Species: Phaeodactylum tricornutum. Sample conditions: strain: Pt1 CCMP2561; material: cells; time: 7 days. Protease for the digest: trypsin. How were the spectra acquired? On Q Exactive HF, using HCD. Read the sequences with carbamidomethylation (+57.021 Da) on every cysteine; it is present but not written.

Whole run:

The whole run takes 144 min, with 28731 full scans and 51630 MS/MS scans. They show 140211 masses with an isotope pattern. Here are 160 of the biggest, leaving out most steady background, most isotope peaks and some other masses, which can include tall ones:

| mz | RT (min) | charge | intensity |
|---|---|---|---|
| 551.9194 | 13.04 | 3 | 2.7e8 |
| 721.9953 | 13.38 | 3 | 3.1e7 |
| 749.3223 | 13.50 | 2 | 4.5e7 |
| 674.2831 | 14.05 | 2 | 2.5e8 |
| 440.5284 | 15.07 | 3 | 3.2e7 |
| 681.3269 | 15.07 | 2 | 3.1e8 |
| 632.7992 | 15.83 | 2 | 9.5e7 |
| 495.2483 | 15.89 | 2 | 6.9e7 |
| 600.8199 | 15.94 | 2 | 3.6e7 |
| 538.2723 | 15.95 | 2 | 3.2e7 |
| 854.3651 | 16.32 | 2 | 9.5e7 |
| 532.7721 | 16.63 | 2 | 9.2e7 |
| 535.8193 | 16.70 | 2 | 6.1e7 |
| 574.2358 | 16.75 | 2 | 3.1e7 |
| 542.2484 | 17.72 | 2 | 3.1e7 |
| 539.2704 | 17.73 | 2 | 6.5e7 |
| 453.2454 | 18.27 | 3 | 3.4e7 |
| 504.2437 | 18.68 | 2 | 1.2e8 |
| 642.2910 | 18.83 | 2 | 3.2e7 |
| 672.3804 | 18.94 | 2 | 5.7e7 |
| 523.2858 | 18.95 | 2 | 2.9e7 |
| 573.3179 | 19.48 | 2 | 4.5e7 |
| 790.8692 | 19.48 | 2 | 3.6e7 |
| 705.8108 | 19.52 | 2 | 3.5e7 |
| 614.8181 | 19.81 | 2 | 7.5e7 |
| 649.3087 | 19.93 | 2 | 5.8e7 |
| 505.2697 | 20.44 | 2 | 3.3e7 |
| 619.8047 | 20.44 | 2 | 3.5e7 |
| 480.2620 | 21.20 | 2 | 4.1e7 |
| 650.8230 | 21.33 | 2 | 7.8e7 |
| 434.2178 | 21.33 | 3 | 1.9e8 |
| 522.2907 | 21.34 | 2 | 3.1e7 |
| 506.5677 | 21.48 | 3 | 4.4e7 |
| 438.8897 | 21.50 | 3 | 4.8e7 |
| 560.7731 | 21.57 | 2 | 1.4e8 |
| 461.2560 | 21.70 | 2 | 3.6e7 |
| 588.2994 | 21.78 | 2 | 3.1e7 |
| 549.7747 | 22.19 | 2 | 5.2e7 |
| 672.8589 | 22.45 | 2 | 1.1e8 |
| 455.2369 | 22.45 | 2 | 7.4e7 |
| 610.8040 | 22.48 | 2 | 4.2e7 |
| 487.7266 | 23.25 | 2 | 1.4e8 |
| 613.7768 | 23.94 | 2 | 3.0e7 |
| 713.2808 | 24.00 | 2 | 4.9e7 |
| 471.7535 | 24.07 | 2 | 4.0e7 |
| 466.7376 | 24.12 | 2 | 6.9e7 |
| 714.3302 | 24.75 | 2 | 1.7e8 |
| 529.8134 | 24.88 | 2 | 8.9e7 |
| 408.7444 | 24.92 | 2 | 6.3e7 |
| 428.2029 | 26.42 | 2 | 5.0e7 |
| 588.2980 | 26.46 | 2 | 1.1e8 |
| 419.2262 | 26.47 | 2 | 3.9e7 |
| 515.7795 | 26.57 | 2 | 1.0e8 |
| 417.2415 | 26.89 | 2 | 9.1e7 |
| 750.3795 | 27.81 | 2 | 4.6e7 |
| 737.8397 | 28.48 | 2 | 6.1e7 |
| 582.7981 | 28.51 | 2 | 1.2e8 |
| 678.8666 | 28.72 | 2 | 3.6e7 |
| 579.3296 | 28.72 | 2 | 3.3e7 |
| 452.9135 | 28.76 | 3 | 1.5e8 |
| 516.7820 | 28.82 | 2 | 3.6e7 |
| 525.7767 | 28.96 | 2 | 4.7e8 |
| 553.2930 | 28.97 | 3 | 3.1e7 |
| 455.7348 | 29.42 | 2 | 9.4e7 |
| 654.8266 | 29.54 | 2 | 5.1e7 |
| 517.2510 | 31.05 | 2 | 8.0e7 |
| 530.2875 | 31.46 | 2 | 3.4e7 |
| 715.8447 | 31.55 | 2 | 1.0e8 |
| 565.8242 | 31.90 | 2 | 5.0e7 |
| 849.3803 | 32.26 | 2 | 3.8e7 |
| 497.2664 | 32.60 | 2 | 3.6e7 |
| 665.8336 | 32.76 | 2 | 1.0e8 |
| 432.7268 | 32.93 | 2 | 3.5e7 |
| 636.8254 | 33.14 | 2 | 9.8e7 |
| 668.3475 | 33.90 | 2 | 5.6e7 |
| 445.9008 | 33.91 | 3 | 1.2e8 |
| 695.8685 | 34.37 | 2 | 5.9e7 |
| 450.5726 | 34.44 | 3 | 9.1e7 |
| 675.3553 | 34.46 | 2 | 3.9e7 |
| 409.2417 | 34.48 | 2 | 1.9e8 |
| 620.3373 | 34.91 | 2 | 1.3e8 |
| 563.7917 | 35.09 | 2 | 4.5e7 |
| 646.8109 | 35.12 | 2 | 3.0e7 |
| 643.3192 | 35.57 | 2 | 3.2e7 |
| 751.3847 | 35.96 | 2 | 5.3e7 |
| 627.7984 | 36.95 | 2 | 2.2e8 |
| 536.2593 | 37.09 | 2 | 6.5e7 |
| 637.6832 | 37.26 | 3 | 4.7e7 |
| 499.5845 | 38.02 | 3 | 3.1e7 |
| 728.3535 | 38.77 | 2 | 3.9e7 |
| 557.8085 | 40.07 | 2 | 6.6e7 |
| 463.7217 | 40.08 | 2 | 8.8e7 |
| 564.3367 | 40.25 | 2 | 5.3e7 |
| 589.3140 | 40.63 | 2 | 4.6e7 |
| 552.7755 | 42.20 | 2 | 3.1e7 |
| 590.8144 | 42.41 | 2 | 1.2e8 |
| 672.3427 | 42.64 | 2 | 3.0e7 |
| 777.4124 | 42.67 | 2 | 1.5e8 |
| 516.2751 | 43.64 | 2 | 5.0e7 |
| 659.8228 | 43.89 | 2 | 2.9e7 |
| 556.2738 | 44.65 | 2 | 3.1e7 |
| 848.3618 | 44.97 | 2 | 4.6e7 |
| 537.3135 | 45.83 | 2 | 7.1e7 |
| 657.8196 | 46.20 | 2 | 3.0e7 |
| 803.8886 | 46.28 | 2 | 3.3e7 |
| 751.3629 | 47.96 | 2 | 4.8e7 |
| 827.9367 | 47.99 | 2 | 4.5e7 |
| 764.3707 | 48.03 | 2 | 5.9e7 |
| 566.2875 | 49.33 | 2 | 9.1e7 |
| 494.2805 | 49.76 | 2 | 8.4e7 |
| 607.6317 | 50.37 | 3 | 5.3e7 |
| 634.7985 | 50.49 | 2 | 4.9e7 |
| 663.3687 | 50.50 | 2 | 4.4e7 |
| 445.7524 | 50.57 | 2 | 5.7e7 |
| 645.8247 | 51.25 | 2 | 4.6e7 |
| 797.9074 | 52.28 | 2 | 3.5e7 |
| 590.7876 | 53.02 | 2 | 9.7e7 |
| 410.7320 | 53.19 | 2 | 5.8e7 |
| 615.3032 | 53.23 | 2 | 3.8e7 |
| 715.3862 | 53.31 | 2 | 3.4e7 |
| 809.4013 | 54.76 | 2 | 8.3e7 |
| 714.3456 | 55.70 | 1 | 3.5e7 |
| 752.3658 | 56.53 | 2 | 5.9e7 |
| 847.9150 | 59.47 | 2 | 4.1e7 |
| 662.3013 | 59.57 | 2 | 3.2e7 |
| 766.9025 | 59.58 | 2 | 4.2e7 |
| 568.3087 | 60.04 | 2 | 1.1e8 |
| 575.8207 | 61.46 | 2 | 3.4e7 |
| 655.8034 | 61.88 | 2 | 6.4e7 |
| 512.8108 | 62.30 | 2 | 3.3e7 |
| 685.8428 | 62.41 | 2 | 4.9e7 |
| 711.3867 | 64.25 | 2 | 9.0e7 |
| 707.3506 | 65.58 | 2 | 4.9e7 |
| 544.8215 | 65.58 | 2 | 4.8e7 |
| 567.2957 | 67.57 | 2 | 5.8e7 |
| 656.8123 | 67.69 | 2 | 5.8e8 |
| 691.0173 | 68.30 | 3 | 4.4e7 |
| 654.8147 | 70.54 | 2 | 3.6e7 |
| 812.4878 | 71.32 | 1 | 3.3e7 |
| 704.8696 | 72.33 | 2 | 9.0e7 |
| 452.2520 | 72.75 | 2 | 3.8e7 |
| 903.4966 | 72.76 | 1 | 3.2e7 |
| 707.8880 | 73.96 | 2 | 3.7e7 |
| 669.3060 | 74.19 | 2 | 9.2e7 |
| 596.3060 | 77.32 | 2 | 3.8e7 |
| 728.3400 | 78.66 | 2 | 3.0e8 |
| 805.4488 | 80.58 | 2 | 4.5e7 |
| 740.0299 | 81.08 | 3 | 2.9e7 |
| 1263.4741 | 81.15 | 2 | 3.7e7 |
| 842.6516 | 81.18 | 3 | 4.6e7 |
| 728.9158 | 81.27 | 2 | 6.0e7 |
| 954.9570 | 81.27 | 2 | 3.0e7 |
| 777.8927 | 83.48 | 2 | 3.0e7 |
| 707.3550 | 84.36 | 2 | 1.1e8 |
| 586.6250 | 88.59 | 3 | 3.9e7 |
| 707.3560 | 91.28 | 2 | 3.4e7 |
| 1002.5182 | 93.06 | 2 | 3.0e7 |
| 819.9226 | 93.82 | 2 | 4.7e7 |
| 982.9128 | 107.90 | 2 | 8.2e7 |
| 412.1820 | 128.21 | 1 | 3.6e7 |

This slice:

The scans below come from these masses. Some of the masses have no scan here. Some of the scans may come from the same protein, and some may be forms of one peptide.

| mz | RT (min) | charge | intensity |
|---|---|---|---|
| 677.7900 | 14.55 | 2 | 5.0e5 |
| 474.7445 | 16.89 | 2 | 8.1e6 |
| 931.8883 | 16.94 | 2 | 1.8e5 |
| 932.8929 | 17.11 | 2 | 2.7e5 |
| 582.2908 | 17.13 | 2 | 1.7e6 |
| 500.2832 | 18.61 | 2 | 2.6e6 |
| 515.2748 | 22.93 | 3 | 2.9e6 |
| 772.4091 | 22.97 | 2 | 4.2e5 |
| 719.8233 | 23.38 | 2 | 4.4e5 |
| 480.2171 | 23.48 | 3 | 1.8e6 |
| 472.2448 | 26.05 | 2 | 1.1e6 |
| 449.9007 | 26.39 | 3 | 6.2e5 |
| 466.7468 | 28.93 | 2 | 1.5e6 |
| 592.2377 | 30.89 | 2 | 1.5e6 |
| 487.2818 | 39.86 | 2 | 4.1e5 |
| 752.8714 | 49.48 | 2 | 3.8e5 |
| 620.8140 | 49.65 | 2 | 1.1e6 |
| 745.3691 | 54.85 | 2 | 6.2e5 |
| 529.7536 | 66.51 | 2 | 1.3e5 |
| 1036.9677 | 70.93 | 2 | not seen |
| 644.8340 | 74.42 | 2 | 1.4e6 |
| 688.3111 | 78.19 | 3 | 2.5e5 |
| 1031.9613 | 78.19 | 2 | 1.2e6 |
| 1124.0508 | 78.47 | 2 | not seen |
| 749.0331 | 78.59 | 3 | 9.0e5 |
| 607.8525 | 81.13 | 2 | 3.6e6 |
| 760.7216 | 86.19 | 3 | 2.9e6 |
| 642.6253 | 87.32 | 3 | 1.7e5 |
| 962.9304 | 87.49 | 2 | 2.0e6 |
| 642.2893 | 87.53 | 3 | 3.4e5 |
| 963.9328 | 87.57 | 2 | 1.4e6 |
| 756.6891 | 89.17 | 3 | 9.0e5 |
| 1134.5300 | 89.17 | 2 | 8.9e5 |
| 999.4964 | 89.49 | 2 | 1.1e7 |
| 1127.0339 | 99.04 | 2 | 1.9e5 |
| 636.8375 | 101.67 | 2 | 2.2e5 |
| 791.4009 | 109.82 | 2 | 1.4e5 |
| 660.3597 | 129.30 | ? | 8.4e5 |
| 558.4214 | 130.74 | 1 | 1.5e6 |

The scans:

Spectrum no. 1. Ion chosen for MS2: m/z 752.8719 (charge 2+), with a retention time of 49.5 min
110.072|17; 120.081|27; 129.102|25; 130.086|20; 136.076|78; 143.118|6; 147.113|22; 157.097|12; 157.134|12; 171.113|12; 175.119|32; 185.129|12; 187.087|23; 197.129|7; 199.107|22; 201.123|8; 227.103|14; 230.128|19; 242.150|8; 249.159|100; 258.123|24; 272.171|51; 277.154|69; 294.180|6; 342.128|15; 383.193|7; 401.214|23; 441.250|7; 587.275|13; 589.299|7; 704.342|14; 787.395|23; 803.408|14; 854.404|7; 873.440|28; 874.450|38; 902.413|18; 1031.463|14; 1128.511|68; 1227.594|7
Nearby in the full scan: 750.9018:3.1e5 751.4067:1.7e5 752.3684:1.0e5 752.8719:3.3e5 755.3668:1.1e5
Annotation: 249.16: a2, 136.08: imm Y, 277.15: b2, 1128.51: y10, 272.17: y2, 175.12: y1, 787.40: y7, 401.21: y3, 199.11: int(PE-CO), 902.41: y8, 342.13: int(PED), 1031.46: y9, 227.10: int(PE), 587.28: y5, 157.13: int(LA-CO), 185.13: int(LA), 201.12: int(SL), 1227.59: y11, 197.13: int(VP)
Ranked matches:
1) YIVPEDSLADEPR via the M+1 peak (99%)
Source protein: protein xylosyltransferase (PTTT1_LOCUS7355, A0A8J9SZM0)

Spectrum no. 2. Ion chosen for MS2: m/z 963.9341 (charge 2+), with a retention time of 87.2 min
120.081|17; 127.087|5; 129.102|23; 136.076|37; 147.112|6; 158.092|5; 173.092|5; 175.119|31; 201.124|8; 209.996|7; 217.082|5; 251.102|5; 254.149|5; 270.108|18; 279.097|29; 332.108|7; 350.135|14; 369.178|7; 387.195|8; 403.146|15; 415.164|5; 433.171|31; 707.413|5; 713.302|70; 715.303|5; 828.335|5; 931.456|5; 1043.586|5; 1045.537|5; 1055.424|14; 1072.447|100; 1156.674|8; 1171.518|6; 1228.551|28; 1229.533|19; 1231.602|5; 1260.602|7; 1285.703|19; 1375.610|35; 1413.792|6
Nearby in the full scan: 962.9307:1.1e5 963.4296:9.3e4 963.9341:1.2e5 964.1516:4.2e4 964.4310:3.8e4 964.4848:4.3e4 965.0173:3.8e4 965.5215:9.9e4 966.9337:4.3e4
Annotation: 1072.45: y9, 713.30: y6, 136.08: imm Y, 1375.61: y12, 175.12: y1, 433.17: b4-H2O, 279.10: b2, 1228.55: y11, 120.08: imm F, 350.14: b3, 1055.42: y9-NH3, 201.12: int(TV), 1171.52: y10, 158.09: y1-NH3, 254.15: int(GVP), 251.10: a2, 173.09: int(AT), 828.34: y7
Ranked matches:
1) YDATVFGVPFDGGCTYR via the M+2 peak (99%)
Source protein: Agmatinase (PHATRDRAFT_40880, B7GCN5)

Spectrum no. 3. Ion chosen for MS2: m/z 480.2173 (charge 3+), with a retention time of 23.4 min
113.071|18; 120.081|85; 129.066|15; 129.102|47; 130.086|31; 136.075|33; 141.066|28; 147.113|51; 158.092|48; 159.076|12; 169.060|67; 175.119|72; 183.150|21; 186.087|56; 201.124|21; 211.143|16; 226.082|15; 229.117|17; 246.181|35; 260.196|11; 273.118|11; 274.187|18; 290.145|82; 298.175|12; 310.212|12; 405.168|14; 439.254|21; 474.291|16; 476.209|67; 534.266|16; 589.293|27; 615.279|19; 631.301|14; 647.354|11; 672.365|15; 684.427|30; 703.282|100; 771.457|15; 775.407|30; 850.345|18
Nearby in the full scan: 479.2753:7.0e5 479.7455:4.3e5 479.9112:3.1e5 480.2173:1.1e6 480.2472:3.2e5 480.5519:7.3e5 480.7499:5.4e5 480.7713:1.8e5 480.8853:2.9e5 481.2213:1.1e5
Annotation: 703.28: b6, 120.08: b2-NH3^2+, 290.15: y2, 175.12: y1, 476.21: y4, 158.09: y1-NH3, 589.29: y5, 850.35: b7, 405.17: y3, 273.12: y2-NH3
Ranked matches:
1) VRDGCDFIADDR (99%)
Source protein: phosphoserine transaminase (PTTT1_LOCUS269, A0A8J9WZU8)

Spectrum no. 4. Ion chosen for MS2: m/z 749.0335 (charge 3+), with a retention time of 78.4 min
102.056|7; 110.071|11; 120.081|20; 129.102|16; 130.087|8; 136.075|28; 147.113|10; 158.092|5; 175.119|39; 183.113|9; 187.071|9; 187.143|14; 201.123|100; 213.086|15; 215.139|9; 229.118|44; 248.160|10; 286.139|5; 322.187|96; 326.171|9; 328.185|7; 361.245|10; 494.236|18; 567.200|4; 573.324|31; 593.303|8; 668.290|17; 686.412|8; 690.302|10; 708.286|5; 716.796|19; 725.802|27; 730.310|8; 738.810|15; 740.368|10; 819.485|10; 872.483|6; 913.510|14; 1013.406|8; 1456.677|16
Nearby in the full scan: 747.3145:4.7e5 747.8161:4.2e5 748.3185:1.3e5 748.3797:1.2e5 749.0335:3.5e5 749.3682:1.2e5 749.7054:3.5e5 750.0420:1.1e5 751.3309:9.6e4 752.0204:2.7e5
Annotation: 201.12: a2, 229.12: b2, 573.32: y5, 136.08: imm Y, 129.10: y1-H2O, 110.07: imm H, 248.16: y2, 361.25: y3, 147.11: y1, 326.17: int(LPD), 130.09: y1-NH3, 686.41: y6, 328.19: b3, 102.06: imm E, 872.48: y8
Ranked matches:
1) DIVEVTEHTADYGELPDLTK (90%)
Source protein: phosphoserine transaminase (PTTT1_LOCUS269, A0A8J9WZU8)

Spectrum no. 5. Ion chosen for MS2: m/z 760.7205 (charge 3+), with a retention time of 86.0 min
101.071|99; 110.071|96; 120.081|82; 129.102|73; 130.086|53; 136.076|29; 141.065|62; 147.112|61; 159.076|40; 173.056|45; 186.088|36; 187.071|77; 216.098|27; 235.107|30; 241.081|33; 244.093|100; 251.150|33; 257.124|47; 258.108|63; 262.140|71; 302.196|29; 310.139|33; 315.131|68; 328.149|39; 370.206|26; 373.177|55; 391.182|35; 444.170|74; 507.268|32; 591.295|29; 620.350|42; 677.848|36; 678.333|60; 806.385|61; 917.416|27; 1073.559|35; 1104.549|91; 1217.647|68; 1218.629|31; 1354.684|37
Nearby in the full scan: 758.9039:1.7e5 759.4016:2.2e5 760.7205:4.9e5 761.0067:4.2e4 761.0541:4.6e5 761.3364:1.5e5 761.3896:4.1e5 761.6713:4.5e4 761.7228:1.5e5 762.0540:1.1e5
Annotation: 244.09: int(DQ), 101.07: imm Q, 110.07: imm H, 1104.55: y11, 187.07: b2, 444.17: b4, 129.10: y1-H2O, 262.14: y2, 1217.65: y12, 315.13: b3, 258.11: int(QE), 806.39: y8, 147.11: y1, 678.33: y6, 373.18: y3-H2O, 130.09: y1-NH3, 257.12: int(ANA), 159.08: a2, 1354.68: y13, 186.09: int(AN), 677.85: y13^2+, 391.18: y3, 251.15: int(LH), 591.30: y5, 917.42: y9-NH3, 216.10: int(GAS), 370.21: int(IANA)
Ranked matches:
1) ADQEIANALHLGLQGASSIEDK (99%)
Source protein: Agmatinase (PHATRDRAFT_40880, B7GCN5)

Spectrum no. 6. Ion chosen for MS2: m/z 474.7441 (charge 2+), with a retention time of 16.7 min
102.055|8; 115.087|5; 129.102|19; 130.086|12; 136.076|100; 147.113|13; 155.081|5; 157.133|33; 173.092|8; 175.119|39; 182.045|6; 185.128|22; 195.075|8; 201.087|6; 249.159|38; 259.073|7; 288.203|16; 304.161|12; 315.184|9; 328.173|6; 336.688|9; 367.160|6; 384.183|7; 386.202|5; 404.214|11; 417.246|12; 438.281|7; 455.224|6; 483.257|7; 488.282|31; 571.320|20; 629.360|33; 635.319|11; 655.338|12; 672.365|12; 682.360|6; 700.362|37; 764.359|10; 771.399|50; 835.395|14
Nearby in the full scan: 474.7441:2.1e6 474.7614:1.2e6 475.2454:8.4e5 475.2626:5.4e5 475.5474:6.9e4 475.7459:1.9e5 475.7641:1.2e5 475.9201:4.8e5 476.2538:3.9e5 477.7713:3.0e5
Annotation: 771.40: y7-CH4SO, 175.12: y1, 700.36: y6-CH4SO, 157.13: a2, 488.28: y4, 185.13: b2, 571.32: y5-CH4SO, 835.40: y7, 304.16: y2, 417.25: y3, 635.32: y5, 764.36: y6, 102.06: imm E
Ranked matches:
1) IAEM(+15.99)ALER (99%)
Source protein: Agmatinase (PHATRDRAFT_40880, B7GCN5)

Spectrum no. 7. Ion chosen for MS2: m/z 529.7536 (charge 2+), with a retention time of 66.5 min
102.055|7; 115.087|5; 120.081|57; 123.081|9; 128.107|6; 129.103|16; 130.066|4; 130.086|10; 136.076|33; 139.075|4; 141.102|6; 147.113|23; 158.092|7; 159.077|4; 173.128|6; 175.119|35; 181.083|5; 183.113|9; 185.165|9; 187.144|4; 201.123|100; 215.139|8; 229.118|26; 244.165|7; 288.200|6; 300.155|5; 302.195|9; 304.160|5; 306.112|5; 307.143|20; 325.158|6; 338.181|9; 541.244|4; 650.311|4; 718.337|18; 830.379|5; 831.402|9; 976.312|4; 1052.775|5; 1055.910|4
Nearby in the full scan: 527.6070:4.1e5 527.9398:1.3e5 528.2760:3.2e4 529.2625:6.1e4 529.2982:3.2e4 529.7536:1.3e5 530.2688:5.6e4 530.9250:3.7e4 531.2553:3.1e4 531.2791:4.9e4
Annotation: 201.12: a2, 120.08: imm F, 229.12: b2, 147.11: y1, 307.14: y2, 129.10: y1-H2O, 130.09: y1-NH3, 830.38: y7, 300.16: b3, 541.24: y4
Ranked matches:
1) DLAAFSFCK (85%)
2) another sequence or form (15%)
Source protein: Uncharacterized protein (PTTT1_LOCUS680, A0A8J9TC75)

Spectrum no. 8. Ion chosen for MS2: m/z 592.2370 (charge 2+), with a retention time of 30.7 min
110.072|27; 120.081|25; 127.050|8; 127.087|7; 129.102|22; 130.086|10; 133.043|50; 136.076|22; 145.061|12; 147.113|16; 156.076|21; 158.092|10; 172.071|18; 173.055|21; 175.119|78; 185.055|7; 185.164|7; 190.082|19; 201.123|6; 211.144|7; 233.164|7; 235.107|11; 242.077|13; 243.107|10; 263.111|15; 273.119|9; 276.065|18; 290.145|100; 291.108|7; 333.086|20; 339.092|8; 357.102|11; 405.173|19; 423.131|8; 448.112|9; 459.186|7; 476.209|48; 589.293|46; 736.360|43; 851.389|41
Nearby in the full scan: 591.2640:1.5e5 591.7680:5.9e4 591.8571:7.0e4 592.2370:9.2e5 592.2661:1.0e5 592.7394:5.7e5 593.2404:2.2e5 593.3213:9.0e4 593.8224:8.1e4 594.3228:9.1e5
Relative to scan 3, the neutral mass is about 255.17 Da lighter. Recurring here: scan 3's y1, y2, y3, y4 and y5. Moved by the same mass: scan 3's b6 to 448.11 (b4 here).
Annotation: 290.15: y2, 175.12: y1, 133.04: imm C(cam), 476.21: y4, 589.29: y5, 736.36: y6, 851.39: y7, 120.08: imm F, 173.06: b2, 333.09: b3, 405.17: y3, 276.07: int(CD), 145.06: a2, 158.09: y1-NH3, 448.11: b4, 273.12: y2-NH3, 423.13: int(CDF), 459.19: y4-NH3
Ranked matches:
1) DGCDFIADDR (99%)
Source protein: phosphoserine transaminase (PTTT1_LOCUS269, A0A8J9WZU8)

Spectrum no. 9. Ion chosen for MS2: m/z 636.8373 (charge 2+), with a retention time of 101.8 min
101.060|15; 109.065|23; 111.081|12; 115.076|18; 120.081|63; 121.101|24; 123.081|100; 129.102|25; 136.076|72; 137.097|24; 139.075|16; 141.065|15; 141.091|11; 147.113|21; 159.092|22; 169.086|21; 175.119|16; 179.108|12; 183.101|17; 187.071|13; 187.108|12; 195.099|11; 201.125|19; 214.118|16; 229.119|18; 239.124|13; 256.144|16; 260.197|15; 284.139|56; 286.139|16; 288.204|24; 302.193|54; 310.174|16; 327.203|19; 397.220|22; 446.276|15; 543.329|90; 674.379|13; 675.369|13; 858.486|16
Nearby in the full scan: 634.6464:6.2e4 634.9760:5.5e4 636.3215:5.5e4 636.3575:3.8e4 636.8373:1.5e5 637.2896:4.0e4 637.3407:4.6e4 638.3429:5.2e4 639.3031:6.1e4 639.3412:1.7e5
Annotation: 543.33: y4, 129.10: y1-H2O, 397.22: int(PWL), 159.09: imm W, 147.11: y1, 286.14: b3, 858.49: y7, 446.28: y3, 260.20: y2, 187.07: b2
Ranked matches:
1) ADVEALMPWLK (99%)
Source protein: phosphoserine transaminase (PTTT1_LOCUS269, A0A8J9WZU8)

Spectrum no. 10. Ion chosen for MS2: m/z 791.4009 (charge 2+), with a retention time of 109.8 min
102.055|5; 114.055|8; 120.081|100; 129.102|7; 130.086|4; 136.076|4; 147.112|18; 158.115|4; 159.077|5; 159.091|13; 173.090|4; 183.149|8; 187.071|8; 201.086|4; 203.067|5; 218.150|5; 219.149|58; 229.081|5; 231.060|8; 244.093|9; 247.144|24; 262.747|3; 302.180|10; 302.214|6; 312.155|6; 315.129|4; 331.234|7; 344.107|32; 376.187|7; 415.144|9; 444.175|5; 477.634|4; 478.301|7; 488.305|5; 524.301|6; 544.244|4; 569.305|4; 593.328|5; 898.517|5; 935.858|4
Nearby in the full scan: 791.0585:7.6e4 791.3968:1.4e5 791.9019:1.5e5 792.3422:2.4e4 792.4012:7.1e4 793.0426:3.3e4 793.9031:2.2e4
Annotation: 120.08: imm F, 219.15: a2, 247.14: b2, 147.11: y1, 159.09: imm W, 244.09: int(EN), 331.23: y3, 129.10: y1-H2O, 376.19: int(IDF), 478.30: y4, 593.33: y5, 444.18: int(AENE), 218.15: y2, 102.06: imm E, 130.09: y1-NH3, 315.13: int(AEN), 201.09: int(AE), 544.24: b5-NH3, 173.09: int(AE-CO)
Ranked matches:
1) FVAENEWIDFLAK (99%)
Source protein: phosphoserine transaminase (PTTT1_LOCUS269, A0A8J9WZU8)

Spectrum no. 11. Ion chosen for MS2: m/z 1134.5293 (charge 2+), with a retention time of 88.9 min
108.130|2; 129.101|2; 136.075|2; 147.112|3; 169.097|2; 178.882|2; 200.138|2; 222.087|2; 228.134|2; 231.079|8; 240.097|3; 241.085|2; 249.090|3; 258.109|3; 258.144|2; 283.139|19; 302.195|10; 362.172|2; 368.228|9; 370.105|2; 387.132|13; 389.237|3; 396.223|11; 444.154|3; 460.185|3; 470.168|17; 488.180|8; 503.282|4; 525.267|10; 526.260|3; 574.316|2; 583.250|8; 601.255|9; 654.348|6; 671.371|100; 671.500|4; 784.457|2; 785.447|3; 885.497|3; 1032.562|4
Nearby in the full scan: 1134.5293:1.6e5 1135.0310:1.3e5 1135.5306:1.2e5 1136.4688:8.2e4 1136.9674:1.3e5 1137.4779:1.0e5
Annotation: 671.37: y6, 283.14: int(PAN), 387.13: b3-H2O, 396.22: int(IPAN), 525.27: int(PANLE), 601.26: b5-H2O, 231.08: int(M(+15.99)T-H2O), 488.18: b4-H2O, 654.35: y6-NH3, 503.28: y4, 1032.56: y9, 885.50: y8, 240.10: b2-H2O, 389.24: y3, 249.09: int(M(+15.99)T), 460.19: int(LCDA), 147.11: y1, 258.11: b2, 228.13: int(NL), 574.32: y5, 362.17: int(M(+15.99)TL), 784.46: y7, 169.10: int(PA), 129.10: y1-H2O, 241.09: b2-NH3, 258.14: y2-H2O, 200.14: int(NL-CO)
Ranked matches:
1) EQM(+15.99)TLCDAGDVFTIPANLEK (90%)
Source protein: Agmatinase (PHATRDRAFT_40880, B7GCN5)

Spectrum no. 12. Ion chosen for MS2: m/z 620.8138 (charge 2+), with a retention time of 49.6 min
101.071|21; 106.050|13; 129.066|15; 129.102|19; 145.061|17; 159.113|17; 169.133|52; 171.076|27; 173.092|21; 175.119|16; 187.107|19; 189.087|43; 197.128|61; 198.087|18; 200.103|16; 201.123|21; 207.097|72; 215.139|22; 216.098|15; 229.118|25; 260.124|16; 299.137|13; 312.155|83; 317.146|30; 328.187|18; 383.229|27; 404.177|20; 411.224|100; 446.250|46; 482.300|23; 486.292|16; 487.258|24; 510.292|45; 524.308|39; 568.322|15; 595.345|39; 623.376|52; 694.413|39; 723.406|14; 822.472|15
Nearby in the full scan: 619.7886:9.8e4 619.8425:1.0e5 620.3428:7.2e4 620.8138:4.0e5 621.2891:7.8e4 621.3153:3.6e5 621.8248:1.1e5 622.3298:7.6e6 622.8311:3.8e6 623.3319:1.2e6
Annotation: 411.22: b4-H2O, 229.12: b2, 201.12: a2, 101.07: imm Q, 129.10: y1-H2O, 328.19: b3
Ranked matches:
1) LDVTTYSWQK (60%)
2) another sequence or form (40%)
Source protein: phosphoserine transaminase (PTTT1_LOCUS269, A0A8J9WZU8), if the peptide is right

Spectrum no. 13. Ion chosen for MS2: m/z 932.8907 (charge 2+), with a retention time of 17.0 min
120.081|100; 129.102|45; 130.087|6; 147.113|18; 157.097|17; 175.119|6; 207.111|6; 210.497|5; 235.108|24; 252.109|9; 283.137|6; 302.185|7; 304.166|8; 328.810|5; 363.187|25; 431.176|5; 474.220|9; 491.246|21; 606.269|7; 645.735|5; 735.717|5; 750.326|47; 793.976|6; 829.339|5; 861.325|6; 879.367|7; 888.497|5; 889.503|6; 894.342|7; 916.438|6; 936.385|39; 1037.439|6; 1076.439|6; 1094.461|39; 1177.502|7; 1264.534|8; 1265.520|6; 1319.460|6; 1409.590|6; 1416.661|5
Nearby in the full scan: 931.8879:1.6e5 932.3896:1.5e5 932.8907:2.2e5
Annotation: 120.08: imm F, 750.33: y7, 129.10: a2, 1094.46: y11, 936.39: y9, 363.19: y3, 235.11: int(FS), 491.25: y4, 147.11: y1, 157.10: b2, 474.22: y4-NH3, 304.17: b3, 1264.53: y13-CH4SO, 1177.50: y12-CH4SO, 606.27: y5, 879.37: y8, 130.09: y1-NH3, 207.11: int(FS-CO), 1076.44: y11-H2O, 1037.44: y10
Ranked matches:
1) GVFSGSSM(+15.99)GTGEGSDQSEK via the M+2 peak (99%)
Source protein: Lon N-terminal domain-containing protein (PTTT1_LOCUS37390, A0A8J9X6G6)

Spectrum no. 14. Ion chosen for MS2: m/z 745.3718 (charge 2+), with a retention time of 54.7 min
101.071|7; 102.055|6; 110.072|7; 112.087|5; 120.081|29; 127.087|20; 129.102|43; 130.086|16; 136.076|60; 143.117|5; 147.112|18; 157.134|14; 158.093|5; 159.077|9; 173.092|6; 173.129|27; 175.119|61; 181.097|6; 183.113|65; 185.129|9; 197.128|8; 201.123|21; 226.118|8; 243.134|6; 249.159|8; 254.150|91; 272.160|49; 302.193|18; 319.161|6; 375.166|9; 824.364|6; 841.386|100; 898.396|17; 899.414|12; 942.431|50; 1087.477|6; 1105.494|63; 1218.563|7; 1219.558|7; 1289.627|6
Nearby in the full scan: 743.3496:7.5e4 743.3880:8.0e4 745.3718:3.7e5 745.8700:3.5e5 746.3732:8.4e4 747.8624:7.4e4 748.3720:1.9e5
Annotation: 841.39: y6, 254.15: b3-H2O, 183.11: b2-H2O, 1105.49: y8, 175.12: y1, 136.08: imm Y, 942.43: y7, 272.16: b3, 173.13: a2, 201.12: b2, 157.13: int(AL-CO), 159.08: int(SA), 185.13: int(AL), 375.17: int(PYN), 102.06: imm E, 1087.48: y8-H2O, 1289.63: y10, 824.36: y6-NH3, 112.09: imm R-NH3, 158.09: y1-NH3
Ranked matches:
1) ISALYTPYNYER (99%)
Source protein: Agmatinase (PHATRDRAFT_40880, B7GCN5)

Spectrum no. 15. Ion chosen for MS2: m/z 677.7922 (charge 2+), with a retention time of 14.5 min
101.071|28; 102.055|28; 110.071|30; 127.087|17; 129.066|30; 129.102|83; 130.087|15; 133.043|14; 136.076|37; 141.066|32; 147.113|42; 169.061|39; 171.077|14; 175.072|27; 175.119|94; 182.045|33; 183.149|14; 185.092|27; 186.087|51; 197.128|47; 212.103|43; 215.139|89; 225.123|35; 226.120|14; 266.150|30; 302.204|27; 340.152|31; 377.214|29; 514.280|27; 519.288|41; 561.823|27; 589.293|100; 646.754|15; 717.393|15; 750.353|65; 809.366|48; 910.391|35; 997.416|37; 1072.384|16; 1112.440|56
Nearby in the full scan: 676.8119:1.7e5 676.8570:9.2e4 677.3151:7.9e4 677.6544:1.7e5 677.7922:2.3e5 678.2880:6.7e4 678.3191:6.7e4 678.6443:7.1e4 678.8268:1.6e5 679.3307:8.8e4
Annotation: 175.12: y1, 215.14: a2, 750.35: y7, 1112.44: y10, 519.29: y5, 997.42: y9, 225.12: b2-H2O, 910.39: y8, 340.15: b3-H2O, 102.06: a1, 133.04: imm C(cam)
Ranked matches:
1) EIDSCACGSTVR (95%)
Source protein: protein xylosyltransferase (PTTT1_LOCUS7355, A0A8J9SZM0)

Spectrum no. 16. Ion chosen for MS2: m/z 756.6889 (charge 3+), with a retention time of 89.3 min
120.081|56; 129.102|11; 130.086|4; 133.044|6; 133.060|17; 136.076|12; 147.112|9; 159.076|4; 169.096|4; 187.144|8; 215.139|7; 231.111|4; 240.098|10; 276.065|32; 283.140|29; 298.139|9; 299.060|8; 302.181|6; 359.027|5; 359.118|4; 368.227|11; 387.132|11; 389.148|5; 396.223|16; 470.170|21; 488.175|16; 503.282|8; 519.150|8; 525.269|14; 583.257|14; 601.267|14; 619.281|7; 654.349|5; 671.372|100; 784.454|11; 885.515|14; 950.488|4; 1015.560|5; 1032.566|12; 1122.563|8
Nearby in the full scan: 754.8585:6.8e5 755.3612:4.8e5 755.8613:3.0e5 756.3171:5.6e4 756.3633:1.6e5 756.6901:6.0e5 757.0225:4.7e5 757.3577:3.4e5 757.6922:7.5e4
The same neutral mass as scan 11, at another charge and at about the same time. Shared peaks include scan 11's y1, y4, y6, y7, y8 and y9.
Annotation: 671.37: y6, 120.08: imm F, 276.07: int(CD), 283.14: int(PAN), 396.22: int(IPAN), 488.18: b4-H2O, 601.27: b5-H2O, 525.27: int(PANLE), 885.52: y8, 1032.57: y9, 387.13: b3-H2O, 784.45: y7, 129.10: y1-H2O, 240.10: b2-H2O, 147.11: y1, 187.14: int(TL-CO), 503.28: y4, 215.14: int(TL), 619.28: b5, 133.04: imm C(cam), 389.15: int(LCD), 1015.56: y9-NH3, 654.35: y6-NH3, 130.09: y1-NH3, 359.12: int(DAGD), 169.10: int(PA)
Ranked matches:
1) EQM(+15.99)TLCDAGDVFTIPANLEK (90%)
Source protein: Agmatinase (PHATRDRAFT_40880, B7GCN5)

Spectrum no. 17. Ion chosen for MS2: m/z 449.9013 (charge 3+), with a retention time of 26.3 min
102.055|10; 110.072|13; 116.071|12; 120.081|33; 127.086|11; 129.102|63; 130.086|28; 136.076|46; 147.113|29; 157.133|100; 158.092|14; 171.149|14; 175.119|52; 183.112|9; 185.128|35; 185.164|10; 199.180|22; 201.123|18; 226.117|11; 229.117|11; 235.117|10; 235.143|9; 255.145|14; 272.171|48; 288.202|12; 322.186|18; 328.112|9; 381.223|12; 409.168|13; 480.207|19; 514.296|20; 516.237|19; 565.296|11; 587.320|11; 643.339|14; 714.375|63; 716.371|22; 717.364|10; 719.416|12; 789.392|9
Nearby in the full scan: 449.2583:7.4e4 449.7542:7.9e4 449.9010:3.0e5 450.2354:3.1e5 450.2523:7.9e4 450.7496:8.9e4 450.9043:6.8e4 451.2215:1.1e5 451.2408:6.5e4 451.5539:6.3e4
Annotation: 129.10: y1-H2O, 136.08: imm Y, 147.11: y1, 130.09: y1-NH3, 102.06: imm E
Ranked matches:
1) APYVEDVRDVGK (60%)
2) LSATQAVQEICK (5%)
3) another sequence or form (35%)
Source protein: Agmatinase (PHATRDRAFT_40880, B7GCN5), if the peptide is right

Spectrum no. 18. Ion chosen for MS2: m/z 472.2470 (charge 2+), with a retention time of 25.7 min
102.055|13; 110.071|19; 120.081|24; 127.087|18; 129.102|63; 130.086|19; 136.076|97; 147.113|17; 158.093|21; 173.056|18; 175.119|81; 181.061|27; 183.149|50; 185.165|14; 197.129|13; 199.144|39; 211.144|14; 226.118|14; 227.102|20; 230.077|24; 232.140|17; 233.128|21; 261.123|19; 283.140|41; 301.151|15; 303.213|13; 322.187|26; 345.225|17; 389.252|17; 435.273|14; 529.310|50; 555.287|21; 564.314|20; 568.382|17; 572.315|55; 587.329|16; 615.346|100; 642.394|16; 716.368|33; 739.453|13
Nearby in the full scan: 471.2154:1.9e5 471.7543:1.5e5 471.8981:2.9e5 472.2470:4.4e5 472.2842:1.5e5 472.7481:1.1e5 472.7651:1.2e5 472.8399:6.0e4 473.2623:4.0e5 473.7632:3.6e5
Annotation: 615.35: y5, 175.12: y1, 230.08: b3, 158.09: y1-NH3, 173.06: b2, 389.25: y3, 102.06: imm E
Ranked matches:
1) GDGVPELTR (75%)
2) another sequence or form (25%)
Source protein: Lon N-terminal domain-containing protein (PTTT1_LOCUS37390, A0A8J9X6G6), if the peptide is right

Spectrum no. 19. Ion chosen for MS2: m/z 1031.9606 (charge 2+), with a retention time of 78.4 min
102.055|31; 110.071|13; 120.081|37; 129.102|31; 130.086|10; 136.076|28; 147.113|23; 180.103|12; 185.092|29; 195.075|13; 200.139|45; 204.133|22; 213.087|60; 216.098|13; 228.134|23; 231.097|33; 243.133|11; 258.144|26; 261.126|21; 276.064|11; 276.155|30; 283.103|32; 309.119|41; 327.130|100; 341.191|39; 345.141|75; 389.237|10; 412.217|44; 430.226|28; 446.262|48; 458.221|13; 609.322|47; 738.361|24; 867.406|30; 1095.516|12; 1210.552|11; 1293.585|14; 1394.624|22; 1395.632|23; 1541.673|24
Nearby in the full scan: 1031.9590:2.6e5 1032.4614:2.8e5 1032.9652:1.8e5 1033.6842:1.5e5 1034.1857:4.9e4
Annotation: 327.13: b3-H2O, 345.14: b3, 213.09: b2-H2O, 446.26: y4, 609.32: y5, 200.14: int(NI-CO), 120.08: imm F, 231.10: b2, 102.06: a1, 129.10: y1-H2O, 867.41: y7, 276.16: y2, 136.08: imm Y, 430.23: a4, 258.14: y2-H2O, 738.36: y6, 228.13: int(NI), 1395.63: y12-CH4SO 13C, 147.11: y1, 1394.62: y12-CH4SO, 1293.59: y11-CH4SO, 458.22: b4, 216.10: int(TN), 1095.52: y9, 1210.55: y10, 243.13: int(IE), 389.24: y3, 130.09: y1-NH3
Ranked matches:
1) ETNIFTM(+15.99)DDIEEYGIEK (99%)
Source protein: Agmatinase (PHATRDRAFT_40880, B7GCN5)

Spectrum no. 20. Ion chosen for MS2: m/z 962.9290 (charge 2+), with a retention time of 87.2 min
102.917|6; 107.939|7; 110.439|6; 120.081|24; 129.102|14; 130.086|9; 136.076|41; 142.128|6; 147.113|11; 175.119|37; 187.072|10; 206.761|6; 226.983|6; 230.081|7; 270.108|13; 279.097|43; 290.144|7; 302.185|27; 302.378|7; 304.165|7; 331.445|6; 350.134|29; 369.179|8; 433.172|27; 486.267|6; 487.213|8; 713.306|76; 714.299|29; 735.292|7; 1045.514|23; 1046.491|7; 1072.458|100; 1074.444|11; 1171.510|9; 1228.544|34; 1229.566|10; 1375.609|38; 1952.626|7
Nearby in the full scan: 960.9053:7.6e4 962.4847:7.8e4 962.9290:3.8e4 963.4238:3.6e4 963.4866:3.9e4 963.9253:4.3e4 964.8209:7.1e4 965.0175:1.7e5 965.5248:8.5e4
Annotation: 1072.46: y9, 713.31: y6, 279.10: b2, 136.08: imm Y, 1375.61: y12, 175.12: y1, 1228.54: y11, 350.13: b3, 433.17: b4-H2O, 120.08: imm F, 187.07: int(DA), 1171.51: y10, 304.17: int(VFG)
Ranked matches:
1) YDATVFGVPFDGGCTYR (99%)
Source protein: Agmatinase (PHATRDRAFT_40880, B7GCN5)

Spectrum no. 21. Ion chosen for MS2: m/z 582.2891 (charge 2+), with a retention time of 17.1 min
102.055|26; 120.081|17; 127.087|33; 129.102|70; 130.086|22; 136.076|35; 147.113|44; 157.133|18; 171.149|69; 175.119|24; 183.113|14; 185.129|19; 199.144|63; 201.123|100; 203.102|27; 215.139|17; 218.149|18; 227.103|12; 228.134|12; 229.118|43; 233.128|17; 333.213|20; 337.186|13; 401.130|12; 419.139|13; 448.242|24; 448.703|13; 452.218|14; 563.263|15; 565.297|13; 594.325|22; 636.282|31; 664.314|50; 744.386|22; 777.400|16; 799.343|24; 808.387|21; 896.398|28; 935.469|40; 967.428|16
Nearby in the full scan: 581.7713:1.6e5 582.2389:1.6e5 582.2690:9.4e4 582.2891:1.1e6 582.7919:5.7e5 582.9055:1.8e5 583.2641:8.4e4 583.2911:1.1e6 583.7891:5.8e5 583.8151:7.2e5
Annotation: 201.12: a2, 129.10: y1-H2O, 664.31: y6, 147.11: y1, 229.12: b2, 935.47: y9, 102.06: imm E, 448.24: y4, 130.09: y1-NH3, 333.21: y3, 777.40: y7, 563.26: y5, 419.14: int(TDDS)
Ranked matches:
1) VEGTITDDSVK (90%)
Source protein: Lon N-terminal domain-containing protein (PTTT1_LOCUS37390, A0A8J9X6G6)

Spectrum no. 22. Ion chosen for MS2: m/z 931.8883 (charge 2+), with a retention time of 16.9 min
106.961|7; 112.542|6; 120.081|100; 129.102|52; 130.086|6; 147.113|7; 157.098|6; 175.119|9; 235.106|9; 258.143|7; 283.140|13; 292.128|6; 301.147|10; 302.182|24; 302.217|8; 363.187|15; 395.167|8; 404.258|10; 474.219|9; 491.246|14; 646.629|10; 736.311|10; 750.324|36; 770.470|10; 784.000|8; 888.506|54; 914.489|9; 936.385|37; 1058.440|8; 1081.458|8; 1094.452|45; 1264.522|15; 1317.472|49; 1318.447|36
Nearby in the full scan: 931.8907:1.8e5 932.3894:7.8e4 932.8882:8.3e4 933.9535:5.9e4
Annotation: 120.08: imm F, 129.10: a2, 1094.45: y11, 936.39: y9, 750.32: y7, 363.19: y3, 1264.52: y13-CH4SO, 491.25: y4, 235.11: int(FS), 474.22: y4-NH3, 147.11: y1, 258.14: y2-H2O, 157.10: b2, 292.13: int(FSG), 130.09: y1-NH3
Ranked matches:
1) GVFSGSSM(+15.99)GTGEGSDQSEK (90%)
Source protein: Lon N-terminal domain-containing protein (PTTT1_LOCUS37390, A0A8J9X6G6)

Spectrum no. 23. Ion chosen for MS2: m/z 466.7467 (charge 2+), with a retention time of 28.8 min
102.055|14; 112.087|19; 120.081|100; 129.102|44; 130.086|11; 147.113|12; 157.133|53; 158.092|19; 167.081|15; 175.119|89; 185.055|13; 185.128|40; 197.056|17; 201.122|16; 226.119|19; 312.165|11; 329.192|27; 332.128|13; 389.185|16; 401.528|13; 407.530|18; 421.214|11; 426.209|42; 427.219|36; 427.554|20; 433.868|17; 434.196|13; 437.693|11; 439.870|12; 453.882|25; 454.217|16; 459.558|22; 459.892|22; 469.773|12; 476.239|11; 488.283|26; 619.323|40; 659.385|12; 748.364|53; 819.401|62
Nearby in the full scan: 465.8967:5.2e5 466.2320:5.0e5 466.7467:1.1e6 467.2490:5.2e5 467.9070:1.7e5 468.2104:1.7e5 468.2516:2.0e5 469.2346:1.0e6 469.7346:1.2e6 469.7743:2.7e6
Relative to scan 6, the neutral mass is about 15.99 Da lighter. Shared peaks include that scan's b2, y1 and y4. Moved by the same mass: that scan's y5 to 619.32, y6 to 748.36, y7 to 819.40.
Annotation: 175.12: y1, 819.40: y7, 748.36: y6, 157.13: a2, 185.13: b2, 619.32: y5, 488.28: y4, 112.09: imm R-NH3, 158.09: y1-NH3, 102.06: imm E, 332.13: int(AEM)
Ranked matches:
1) IAEMALER (99%)
Source protein: Agmatinase (PHATRDRAFT_40880, B7GCN5)

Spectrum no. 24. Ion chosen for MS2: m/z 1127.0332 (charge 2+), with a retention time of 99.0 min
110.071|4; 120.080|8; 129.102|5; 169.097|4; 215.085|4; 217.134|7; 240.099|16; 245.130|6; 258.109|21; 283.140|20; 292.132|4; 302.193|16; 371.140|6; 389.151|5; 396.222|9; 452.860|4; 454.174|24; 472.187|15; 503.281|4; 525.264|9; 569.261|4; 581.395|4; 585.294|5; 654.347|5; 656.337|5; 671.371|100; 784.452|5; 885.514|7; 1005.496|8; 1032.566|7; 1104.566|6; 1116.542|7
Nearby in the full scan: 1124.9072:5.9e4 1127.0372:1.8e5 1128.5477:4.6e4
Annotation: 671.37: y6, 258.11: b2, 283.14: int(PAN), 240.10: b2-H2O, 472.19: b4-H2O, 525.26: int(PANLE), 396.22: int(IPAN), 120.08: imm F, 1032.57: y9, 885.51: y8, 371.14: b3-H2O, 654.35: y6-NH3, 389.15: b3, 129.10: y1-H2O, 784.45: y7, 503.28: y4, 169.10: int(PA)
Ranked matches:
1) EQMTLCDAGDVFTIPANLEK via the M+1 peak (90%)
Source protein: Agmatinase (PHATRDRAFT_40880, B7GCN5)

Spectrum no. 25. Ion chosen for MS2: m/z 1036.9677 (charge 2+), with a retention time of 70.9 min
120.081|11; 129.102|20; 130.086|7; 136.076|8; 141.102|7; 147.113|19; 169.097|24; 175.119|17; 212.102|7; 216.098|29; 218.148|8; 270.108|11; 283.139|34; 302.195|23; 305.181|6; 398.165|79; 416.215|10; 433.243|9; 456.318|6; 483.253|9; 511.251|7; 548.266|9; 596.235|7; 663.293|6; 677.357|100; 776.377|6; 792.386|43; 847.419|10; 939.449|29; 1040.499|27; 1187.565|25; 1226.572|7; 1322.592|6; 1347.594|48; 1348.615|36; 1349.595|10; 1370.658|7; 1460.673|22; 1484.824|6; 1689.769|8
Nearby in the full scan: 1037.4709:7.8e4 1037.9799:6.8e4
Annotation: 677.36: y7, 398.17: int(PAND), 1347.59: y12, 792.39: y8, 283.14: int(NPA), 939.45: y9, 216.10: b2, 1040.50: y10, 1187.57: y11, 169.10: int(PA), 1460.67: y13, 175.12: y1, 120.08: imm F, 1689.77: y15, 212.10: int(NP), 511.25: int(PANDI), 141.10: int(PA-CO), 596.24: b6-NH3
Ranked matches:
1) TNPANDICFTFN(+0.98)GTTSGVR (99%)
Source protein: phosphoserine transaminase (PTTT1_LOCUS269, A0A8J9WZU8)

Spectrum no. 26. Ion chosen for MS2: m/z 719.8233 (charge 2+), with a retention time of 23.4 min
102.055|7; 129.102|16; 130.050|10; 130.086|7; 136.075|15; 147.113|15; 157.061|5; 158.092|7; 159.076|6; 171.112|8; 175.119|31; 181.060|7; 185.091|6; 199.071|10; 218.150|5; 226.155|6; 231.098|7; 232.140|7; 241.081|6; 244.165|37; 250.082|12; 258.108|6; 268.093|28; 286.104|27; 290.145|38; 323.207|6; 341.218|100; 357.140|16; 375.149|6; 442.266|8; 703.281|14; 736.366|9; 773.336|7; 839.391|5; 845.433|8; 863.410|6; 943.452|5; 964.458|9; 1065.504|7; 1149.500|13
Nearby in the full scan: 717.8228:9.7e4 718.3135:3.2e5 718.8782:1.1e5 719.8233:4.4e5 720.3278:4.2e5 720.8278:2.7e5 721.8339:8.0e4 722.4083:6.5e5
The same neutral mass as scan 3, in a different charge state and at about the same time. Recurring here: that scan's b6, y1 and y2.
Annotation: 290.15: y2, 175.12: y1, 703.28: b6, 1149.50: b10, 736.37: y6, 158.09: y1-NH3
Ranked matches:
1) VRDGCDFIADDR (90%)
Source protein: phosphoserine transaminase (PTTT1_LOCUS269, A0A8J9WZU8)

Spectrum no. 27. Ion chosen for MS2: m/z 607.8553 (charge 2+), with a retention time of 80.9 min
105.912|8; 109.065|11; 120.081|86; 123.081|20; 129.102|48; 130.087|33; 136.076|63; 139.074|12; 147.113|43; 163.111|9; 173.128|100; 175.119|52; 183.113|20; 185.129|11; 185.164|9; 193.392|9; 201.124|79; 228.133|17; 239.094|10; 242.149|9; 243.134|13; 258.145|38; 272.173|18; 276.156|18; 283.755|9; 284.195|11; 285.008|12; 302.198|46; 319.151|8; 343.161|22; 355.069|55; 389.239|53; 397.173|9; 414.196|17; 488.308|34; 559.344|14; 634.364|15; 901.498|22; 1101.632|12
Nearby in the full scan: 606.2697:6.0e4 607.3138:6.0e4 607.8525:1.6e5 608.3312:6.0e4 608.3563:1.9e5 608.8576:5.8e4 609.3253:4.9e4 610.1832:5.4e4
Annotation: 173.13: a2, 201.12: b2, 389.24: y3, 129.10: y1-H2O, 147.11: y1, 258.15: y2-H2O, 488.31: y4, 130.09: y1-NH3, 343.16: int(LDN), 901.50: y8, 183.11: b2-H2O, 276.16: y2, 414.20: int(DNLA), 228.13: int(NL), 559.34: y5, 243.13: int(LE), 284.20: int(LAV), 185.13: int(LA)
Ranked matches:
1) LSLDNLAVLEK (99%)
Source protein: phosphoserine transaminase (PTTT1_LOCUS269, A0A8J9WZU8)

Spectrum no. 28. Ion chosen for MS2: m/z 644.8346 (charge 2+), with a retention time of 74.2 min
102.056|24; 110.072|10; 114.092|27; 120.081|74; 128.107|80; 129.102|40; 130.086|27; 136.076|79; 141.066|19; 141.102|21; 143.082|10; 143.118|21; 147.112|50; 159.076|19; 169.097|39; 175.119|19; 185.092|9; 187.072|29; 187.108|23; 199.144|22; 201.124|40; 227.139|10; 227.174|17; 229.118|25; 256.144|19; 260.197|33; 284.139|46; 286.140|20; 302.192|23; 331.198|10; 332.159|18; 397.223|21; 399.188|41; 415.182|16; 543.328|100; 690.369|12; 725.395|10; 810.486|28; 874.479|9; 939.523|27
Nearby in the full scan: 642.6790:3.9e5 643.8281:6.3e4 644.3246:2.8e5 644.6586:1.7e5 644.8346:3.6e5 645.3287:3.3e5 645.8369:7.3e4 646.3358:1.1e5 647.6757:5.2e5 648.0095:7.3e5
Relative to scan 9, the neutral mass is about 15.99 Da heavier. Recurring here: that scan's b2, b3, y1, y2 and y4. Moved by the same mass: scan 9's y7 to 874.48.
Annotation: 543.33: y4, 147.11: y1, 129.10: y1-H2O, 260.20: y2, 187.07: b2, 810.49: y7-CH4SO, 130.09: y1-NH3, 102.06: imm E, 397.22: int(PWL), 286.14: b3, 159.08: a2, 415.18: b4, 690.37: y5, 874.48: y7
Ranked matches:
1) ADVEALM(+15.99)PWLK (99%)
Source protein: phosphoserine transaminase (PTTT1_LOCUS269, A0A8J9WZU8)

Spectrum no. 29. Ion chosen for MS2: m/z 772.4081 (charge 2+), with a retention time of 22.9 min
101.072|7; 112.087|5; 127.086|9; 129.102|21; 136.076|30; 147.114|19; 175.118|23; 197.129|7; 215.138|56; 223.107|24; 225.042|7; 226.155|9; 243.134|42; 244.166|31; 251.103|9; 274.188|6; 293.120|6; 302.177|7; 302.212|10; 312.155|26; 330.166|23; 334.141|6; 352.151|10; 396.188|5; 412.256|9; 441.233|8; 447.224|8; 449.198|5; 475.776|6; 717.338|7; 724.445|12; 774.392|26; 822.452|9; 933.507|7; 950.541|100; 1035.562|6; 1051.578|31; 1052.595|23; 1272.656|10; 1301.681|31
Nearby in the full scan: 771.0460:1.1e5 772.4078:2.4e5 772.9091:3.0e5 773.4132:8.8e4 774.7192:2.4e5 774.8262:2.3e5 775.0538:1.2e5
Annotation: 950.54: y8, 215.14: a2, 243.13: b2, 244.17: y2, 1301.68: y11, 1051.58: y9, 136.08: imm Y, 312.16: b3-H2O, 223.11: int(SY-CO), 330.17: b3, 129.10: y1-H2O, 147.11: y1, 724.45: y6, 352.15: int(SYT), 226.16: y2-H2O, 251.10: int(SY), 933.51: y8-NH3, 334.14: int(SYT-H2O), 475.78: y8^2+, 112.09: imm R-NH3
Ranked matches:
1) LESYTPENRPLPK (99%)
Source protein: phosphoserine transaminase (PTTT1_LOCUS269, A0A8J9WZU8)

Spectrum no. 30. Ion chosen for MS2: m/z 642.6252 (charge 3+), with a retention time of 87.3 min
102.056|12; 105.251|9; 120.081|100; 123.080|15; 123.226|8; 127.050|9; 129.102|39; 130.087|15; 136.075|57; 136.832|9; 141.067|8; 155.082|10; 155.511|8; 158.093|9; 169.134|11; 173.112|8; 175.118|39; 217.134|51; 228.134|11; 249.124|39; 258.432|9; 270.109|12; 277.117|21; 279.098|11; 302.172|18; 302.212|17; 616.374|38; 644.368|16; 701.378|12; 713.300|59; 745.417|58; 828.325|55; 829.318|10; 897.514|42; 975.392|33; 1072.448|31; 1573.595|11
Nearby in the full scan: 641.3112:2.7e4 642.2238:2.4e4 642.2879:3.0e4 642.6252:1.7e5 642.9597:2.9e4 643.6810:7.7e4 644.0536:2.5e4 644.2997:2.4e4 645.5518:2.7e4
Annotation: 120.08: imm F, 713.30: y6, 136.08: imm Y, 828.33: y7, 175.12: y1, 975.39: y8, 1072.45: y9, 279.10: b2, 158.09: y1-NH3
Ranked matches:
1) YDATVFGVPFDGGCTYR via the M+1 peak (90%)
Source protein: Agmatinase (PHATRDRAFT_40880, B7GCN5)

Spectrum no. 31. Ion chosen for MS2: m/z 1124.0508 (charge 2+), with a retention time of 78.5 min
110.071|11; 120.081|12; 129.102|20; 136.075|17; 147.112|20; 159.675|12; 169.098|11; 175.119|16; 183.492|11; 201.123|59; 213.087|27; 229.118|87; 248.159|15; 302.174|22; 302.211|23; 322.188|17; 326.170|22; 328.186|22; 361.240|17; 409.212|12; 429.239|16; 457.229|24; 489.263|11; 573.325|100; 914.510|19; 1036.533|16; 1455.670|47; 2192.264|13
Annotation: 573.33: y5, 229.12: b2, 201.12: a2, 213.09: int(PD), 457.23: b4, 328.19: b3, 326.17: int(LPD), 129.10: y1-H2O, 147.11: y1, 361.24: y3, 136.08: imm Y, 248.16: y2, 110.07: imm H
Ranked matches:
1) DIVEVTEHTADYGELPDLTK via the M+2 peak (90%)
Source protein: phosphoserine transaminase (PTTT1_LOCUS269, A0A8J9WZU8)

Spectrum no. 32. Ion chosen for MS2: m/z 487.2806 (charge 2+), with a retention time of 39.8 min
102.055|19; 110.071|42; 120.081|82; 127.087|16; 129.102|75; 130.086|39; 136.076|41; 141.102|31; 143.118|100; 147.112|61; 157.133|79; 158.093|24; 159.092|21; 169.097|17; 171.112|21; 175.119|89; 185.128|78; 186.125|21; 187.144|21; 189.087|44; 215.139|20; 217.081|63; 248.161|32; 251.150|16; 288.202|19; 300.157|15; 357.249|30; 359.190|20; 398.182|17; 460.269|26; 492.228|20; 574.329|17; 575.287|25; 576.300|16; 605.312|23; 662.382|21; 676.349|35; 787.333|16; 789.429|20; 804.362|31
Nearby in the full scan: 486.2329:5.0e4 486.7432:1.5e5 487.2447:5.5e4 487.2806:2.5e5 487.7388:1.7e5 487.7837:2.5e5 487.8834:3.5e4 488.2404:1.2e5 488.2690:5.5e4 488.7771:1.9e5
Annotation: 157.13: a2, 185.13: b2, 129.10: y1-H2O, 147.11: y1, 130.09: y1-NH3, 676.35: y6, 248.16: y2, 605.31: y5, 789.43: y7, 359.19: y3-H2O, 492.23: y4, 102.06: imm E, 300.16: int(AID)
Ranked matches:
1) LALAIDETK (99%)
Source protein: phosphoserine transaminase (PTTT1_LOCUS269, A0A8J9WZU8)

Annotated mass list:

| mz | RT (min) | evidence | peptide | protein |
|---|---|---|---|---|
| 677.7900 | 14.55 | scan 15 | EIDSCACGSTVR | protein xylosyltransferase (A0A8J9SZM0) |
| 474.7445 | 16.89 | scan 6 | IAEM(+15.99)ALER | Agmatinase (B7GCN5) |
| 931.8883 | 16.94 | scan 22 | GVFSGSSM(+15.99)GTGEGSDQSEK | Lon N-terminal domain-containing protein (A0A8J9X6G6) |
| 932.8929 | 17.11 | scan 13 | GVFSGSSM(+15.99)GTGEGSDQSEK via the M+2 peak | Lon N-terminal domain-containing protein (A0A8J9X6G6) |
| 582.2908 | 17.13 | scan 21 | VEGTITDDSVK | Lon N-terminal domain-containing protein (A0A8J9X6G6) |
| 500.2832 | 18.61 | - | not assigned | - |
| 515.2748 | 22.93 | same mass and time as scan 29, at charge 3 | LESYTPENRPLPK | phosphoserine transaminase (A0A8J9WZU8) |
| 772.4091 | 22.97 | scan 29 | LESYTPENRPLPK | phosphoserine transaminase (A0A8J9WZU8) |
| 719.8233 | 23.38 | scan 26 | VRDGCDFIADDR | phosphoserine transaminase (A0A8J9WZU8) |
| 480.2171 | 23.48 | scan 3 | VRDGCDFIADDR | phosphoserine transaminase (A0A8J9WZU8) |
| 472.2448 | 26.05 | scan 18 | GDGVPELTR (uncertain) | Lon N-terminal domain-containing protein (A0A8J9X6G6), if the peptide is right |
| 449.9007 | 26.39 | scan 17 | APYVEDVRDVGK (uncertain) | Agmatinase (B7GCN5), if the peptide is right |
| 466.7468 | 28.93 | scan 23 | IAEMALER | Agmatinase (B7GCN5) |
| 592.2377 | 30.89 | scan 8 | DGCDFIADDR | phosphoserine transaminase (A0A8J9WZU8) |
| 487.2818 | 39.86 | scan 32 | LALAIDETK | phosphoserine transaminase (A0A8J9WZU8) |
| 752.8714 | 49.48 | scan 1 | YIVPEDSLADEPR via the M+1 peak | protein xylosyltransferase (A0A8J9SZM0) |
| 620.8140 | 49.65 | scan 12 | LDVTTYSWQK (uncertain) | phosphoserine transaminase (A0A8J9WZU8), if the peptide is right |
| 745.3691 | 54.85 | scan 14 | ISALYTPYNYER | Agmatinase (B7GCN5) |
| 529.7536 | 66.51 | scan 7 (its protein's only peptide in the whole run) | DLAAFSFCK | Uncharacterized protein (A0A8J9TC75) (rests on one peptide) |
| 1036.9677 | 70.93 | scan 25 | TNPANDICFTFN(+0.98)GTTSGVR | phosphoserine transaminase (A0A8J9WZU8) |
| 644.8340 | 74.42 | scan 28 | ADVEALM(+15.99)PWLK | phosphoserine transaminase (A0A8J9WZU8) |
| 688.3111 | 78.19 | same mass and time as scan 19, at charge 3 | ETNIFTM(+15.99)DDIEEYGIEK | Agmatinase (B7GCN5) |
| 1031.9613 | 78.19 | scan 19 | ETNIFTM(+15.99)DDIEEYGIEK | Agmatinase (B7GCN5) |
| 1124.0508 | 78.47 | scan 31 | DIVEVTEHTADYGELPDLTK via the M+2 peak | phosphoserine transaminase (A0A8J9WZU8) |
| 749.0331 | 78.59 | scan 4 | DIVEVTEHTADYGELPDLTK | phosphoserine transaminase (A0A8J9WZU8) |
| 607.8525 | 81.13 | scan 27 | LSLDNLAVLEK | phosphoserine transaminase (A0A8J9WZU8) |
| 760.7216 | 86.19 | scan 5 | ADQEIANALHLGLQGASSIEDK | Agmatinase (B7GCN5) |
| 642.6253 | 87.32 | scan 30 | YDATVFGVPFDGGCTYR via the M+1 peak | Agmatinase (B7GCN5) |
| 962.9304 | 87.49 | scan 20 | YDATVFGVPFDGGCTYR | Agmatinase (B7GCN5) |
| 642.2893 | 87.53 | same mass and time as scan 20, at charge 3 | YDATVFGVPFDGGCTYR | Agmatinase (B7GCN5) |
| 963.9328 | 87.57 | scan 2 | YDATVFGVPFDGGCTYR via the M+2 peak | Agmatinase (B7GCN5) |
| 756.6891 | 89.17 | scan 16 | EQM(+15.99)TLCDAGDVFTIPANLEK | Agmatinase (B7GCN5) |
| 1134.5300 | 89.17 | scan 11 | EQM(+15.99)TLCDAGDVFTIPANLEK | Agmatinase (B7GCN5) |
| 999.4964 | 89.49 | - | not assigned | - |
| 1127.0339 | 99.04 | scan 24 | EQMTLCDAGDVFTIPANLEK via the M+1 peak | Agmatinase (B7GCN5) |
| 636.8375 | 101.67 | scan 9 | ADVEALMPWLK | phosphoserine transaminase (A0A8J9WZU8) |
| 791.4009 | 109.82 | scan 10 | FVAENEWIDFLAK | phosphoserine transaminase (A0A8J9WZU8) |
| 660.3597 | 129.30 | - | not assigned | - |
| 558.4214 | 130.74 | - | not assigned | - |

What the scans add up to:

- Scans 1 and 15: 2 peptides of protein xylosyltransferase (PTTT1_LOCUS7355, A0A8J9SZM0). These scans cover residues 118-129 and 372-384 of its 456 residues.
- Scans 2, 5, 6, 11, 14, 16, 19, 20, 23, 24 and 30: 6 peptides of Agmatinase (PHATRDRAFT_40880, B7GCN5). These scans cover residues 64-85, 119-135, 148-159, 165-184 and 289-313 of its 416 residues. Scan 17 may belong here too.
- Scans 3, 4, 8, 9, 10, 25, 26, 27, 28, 29, 31 and 32: 9 peptides of phosphoserine transaminase (PTTT1_LOCUS269, A0A8J9WZU8). These scans cover residues 40-48, 107-157, 209-221, 272-295 and 353-363 of its 372 residues. Scan 12 may belong here too.
- Scans 13, 21 and 22: 2 peptides of Lon N-terminal domain-containing protein (PTTT1_LOCUS37390, A0A8J9X6G6). These scans cover residues 226-236 and 416-434 of its 461 residues. Scan 18 may belong here too.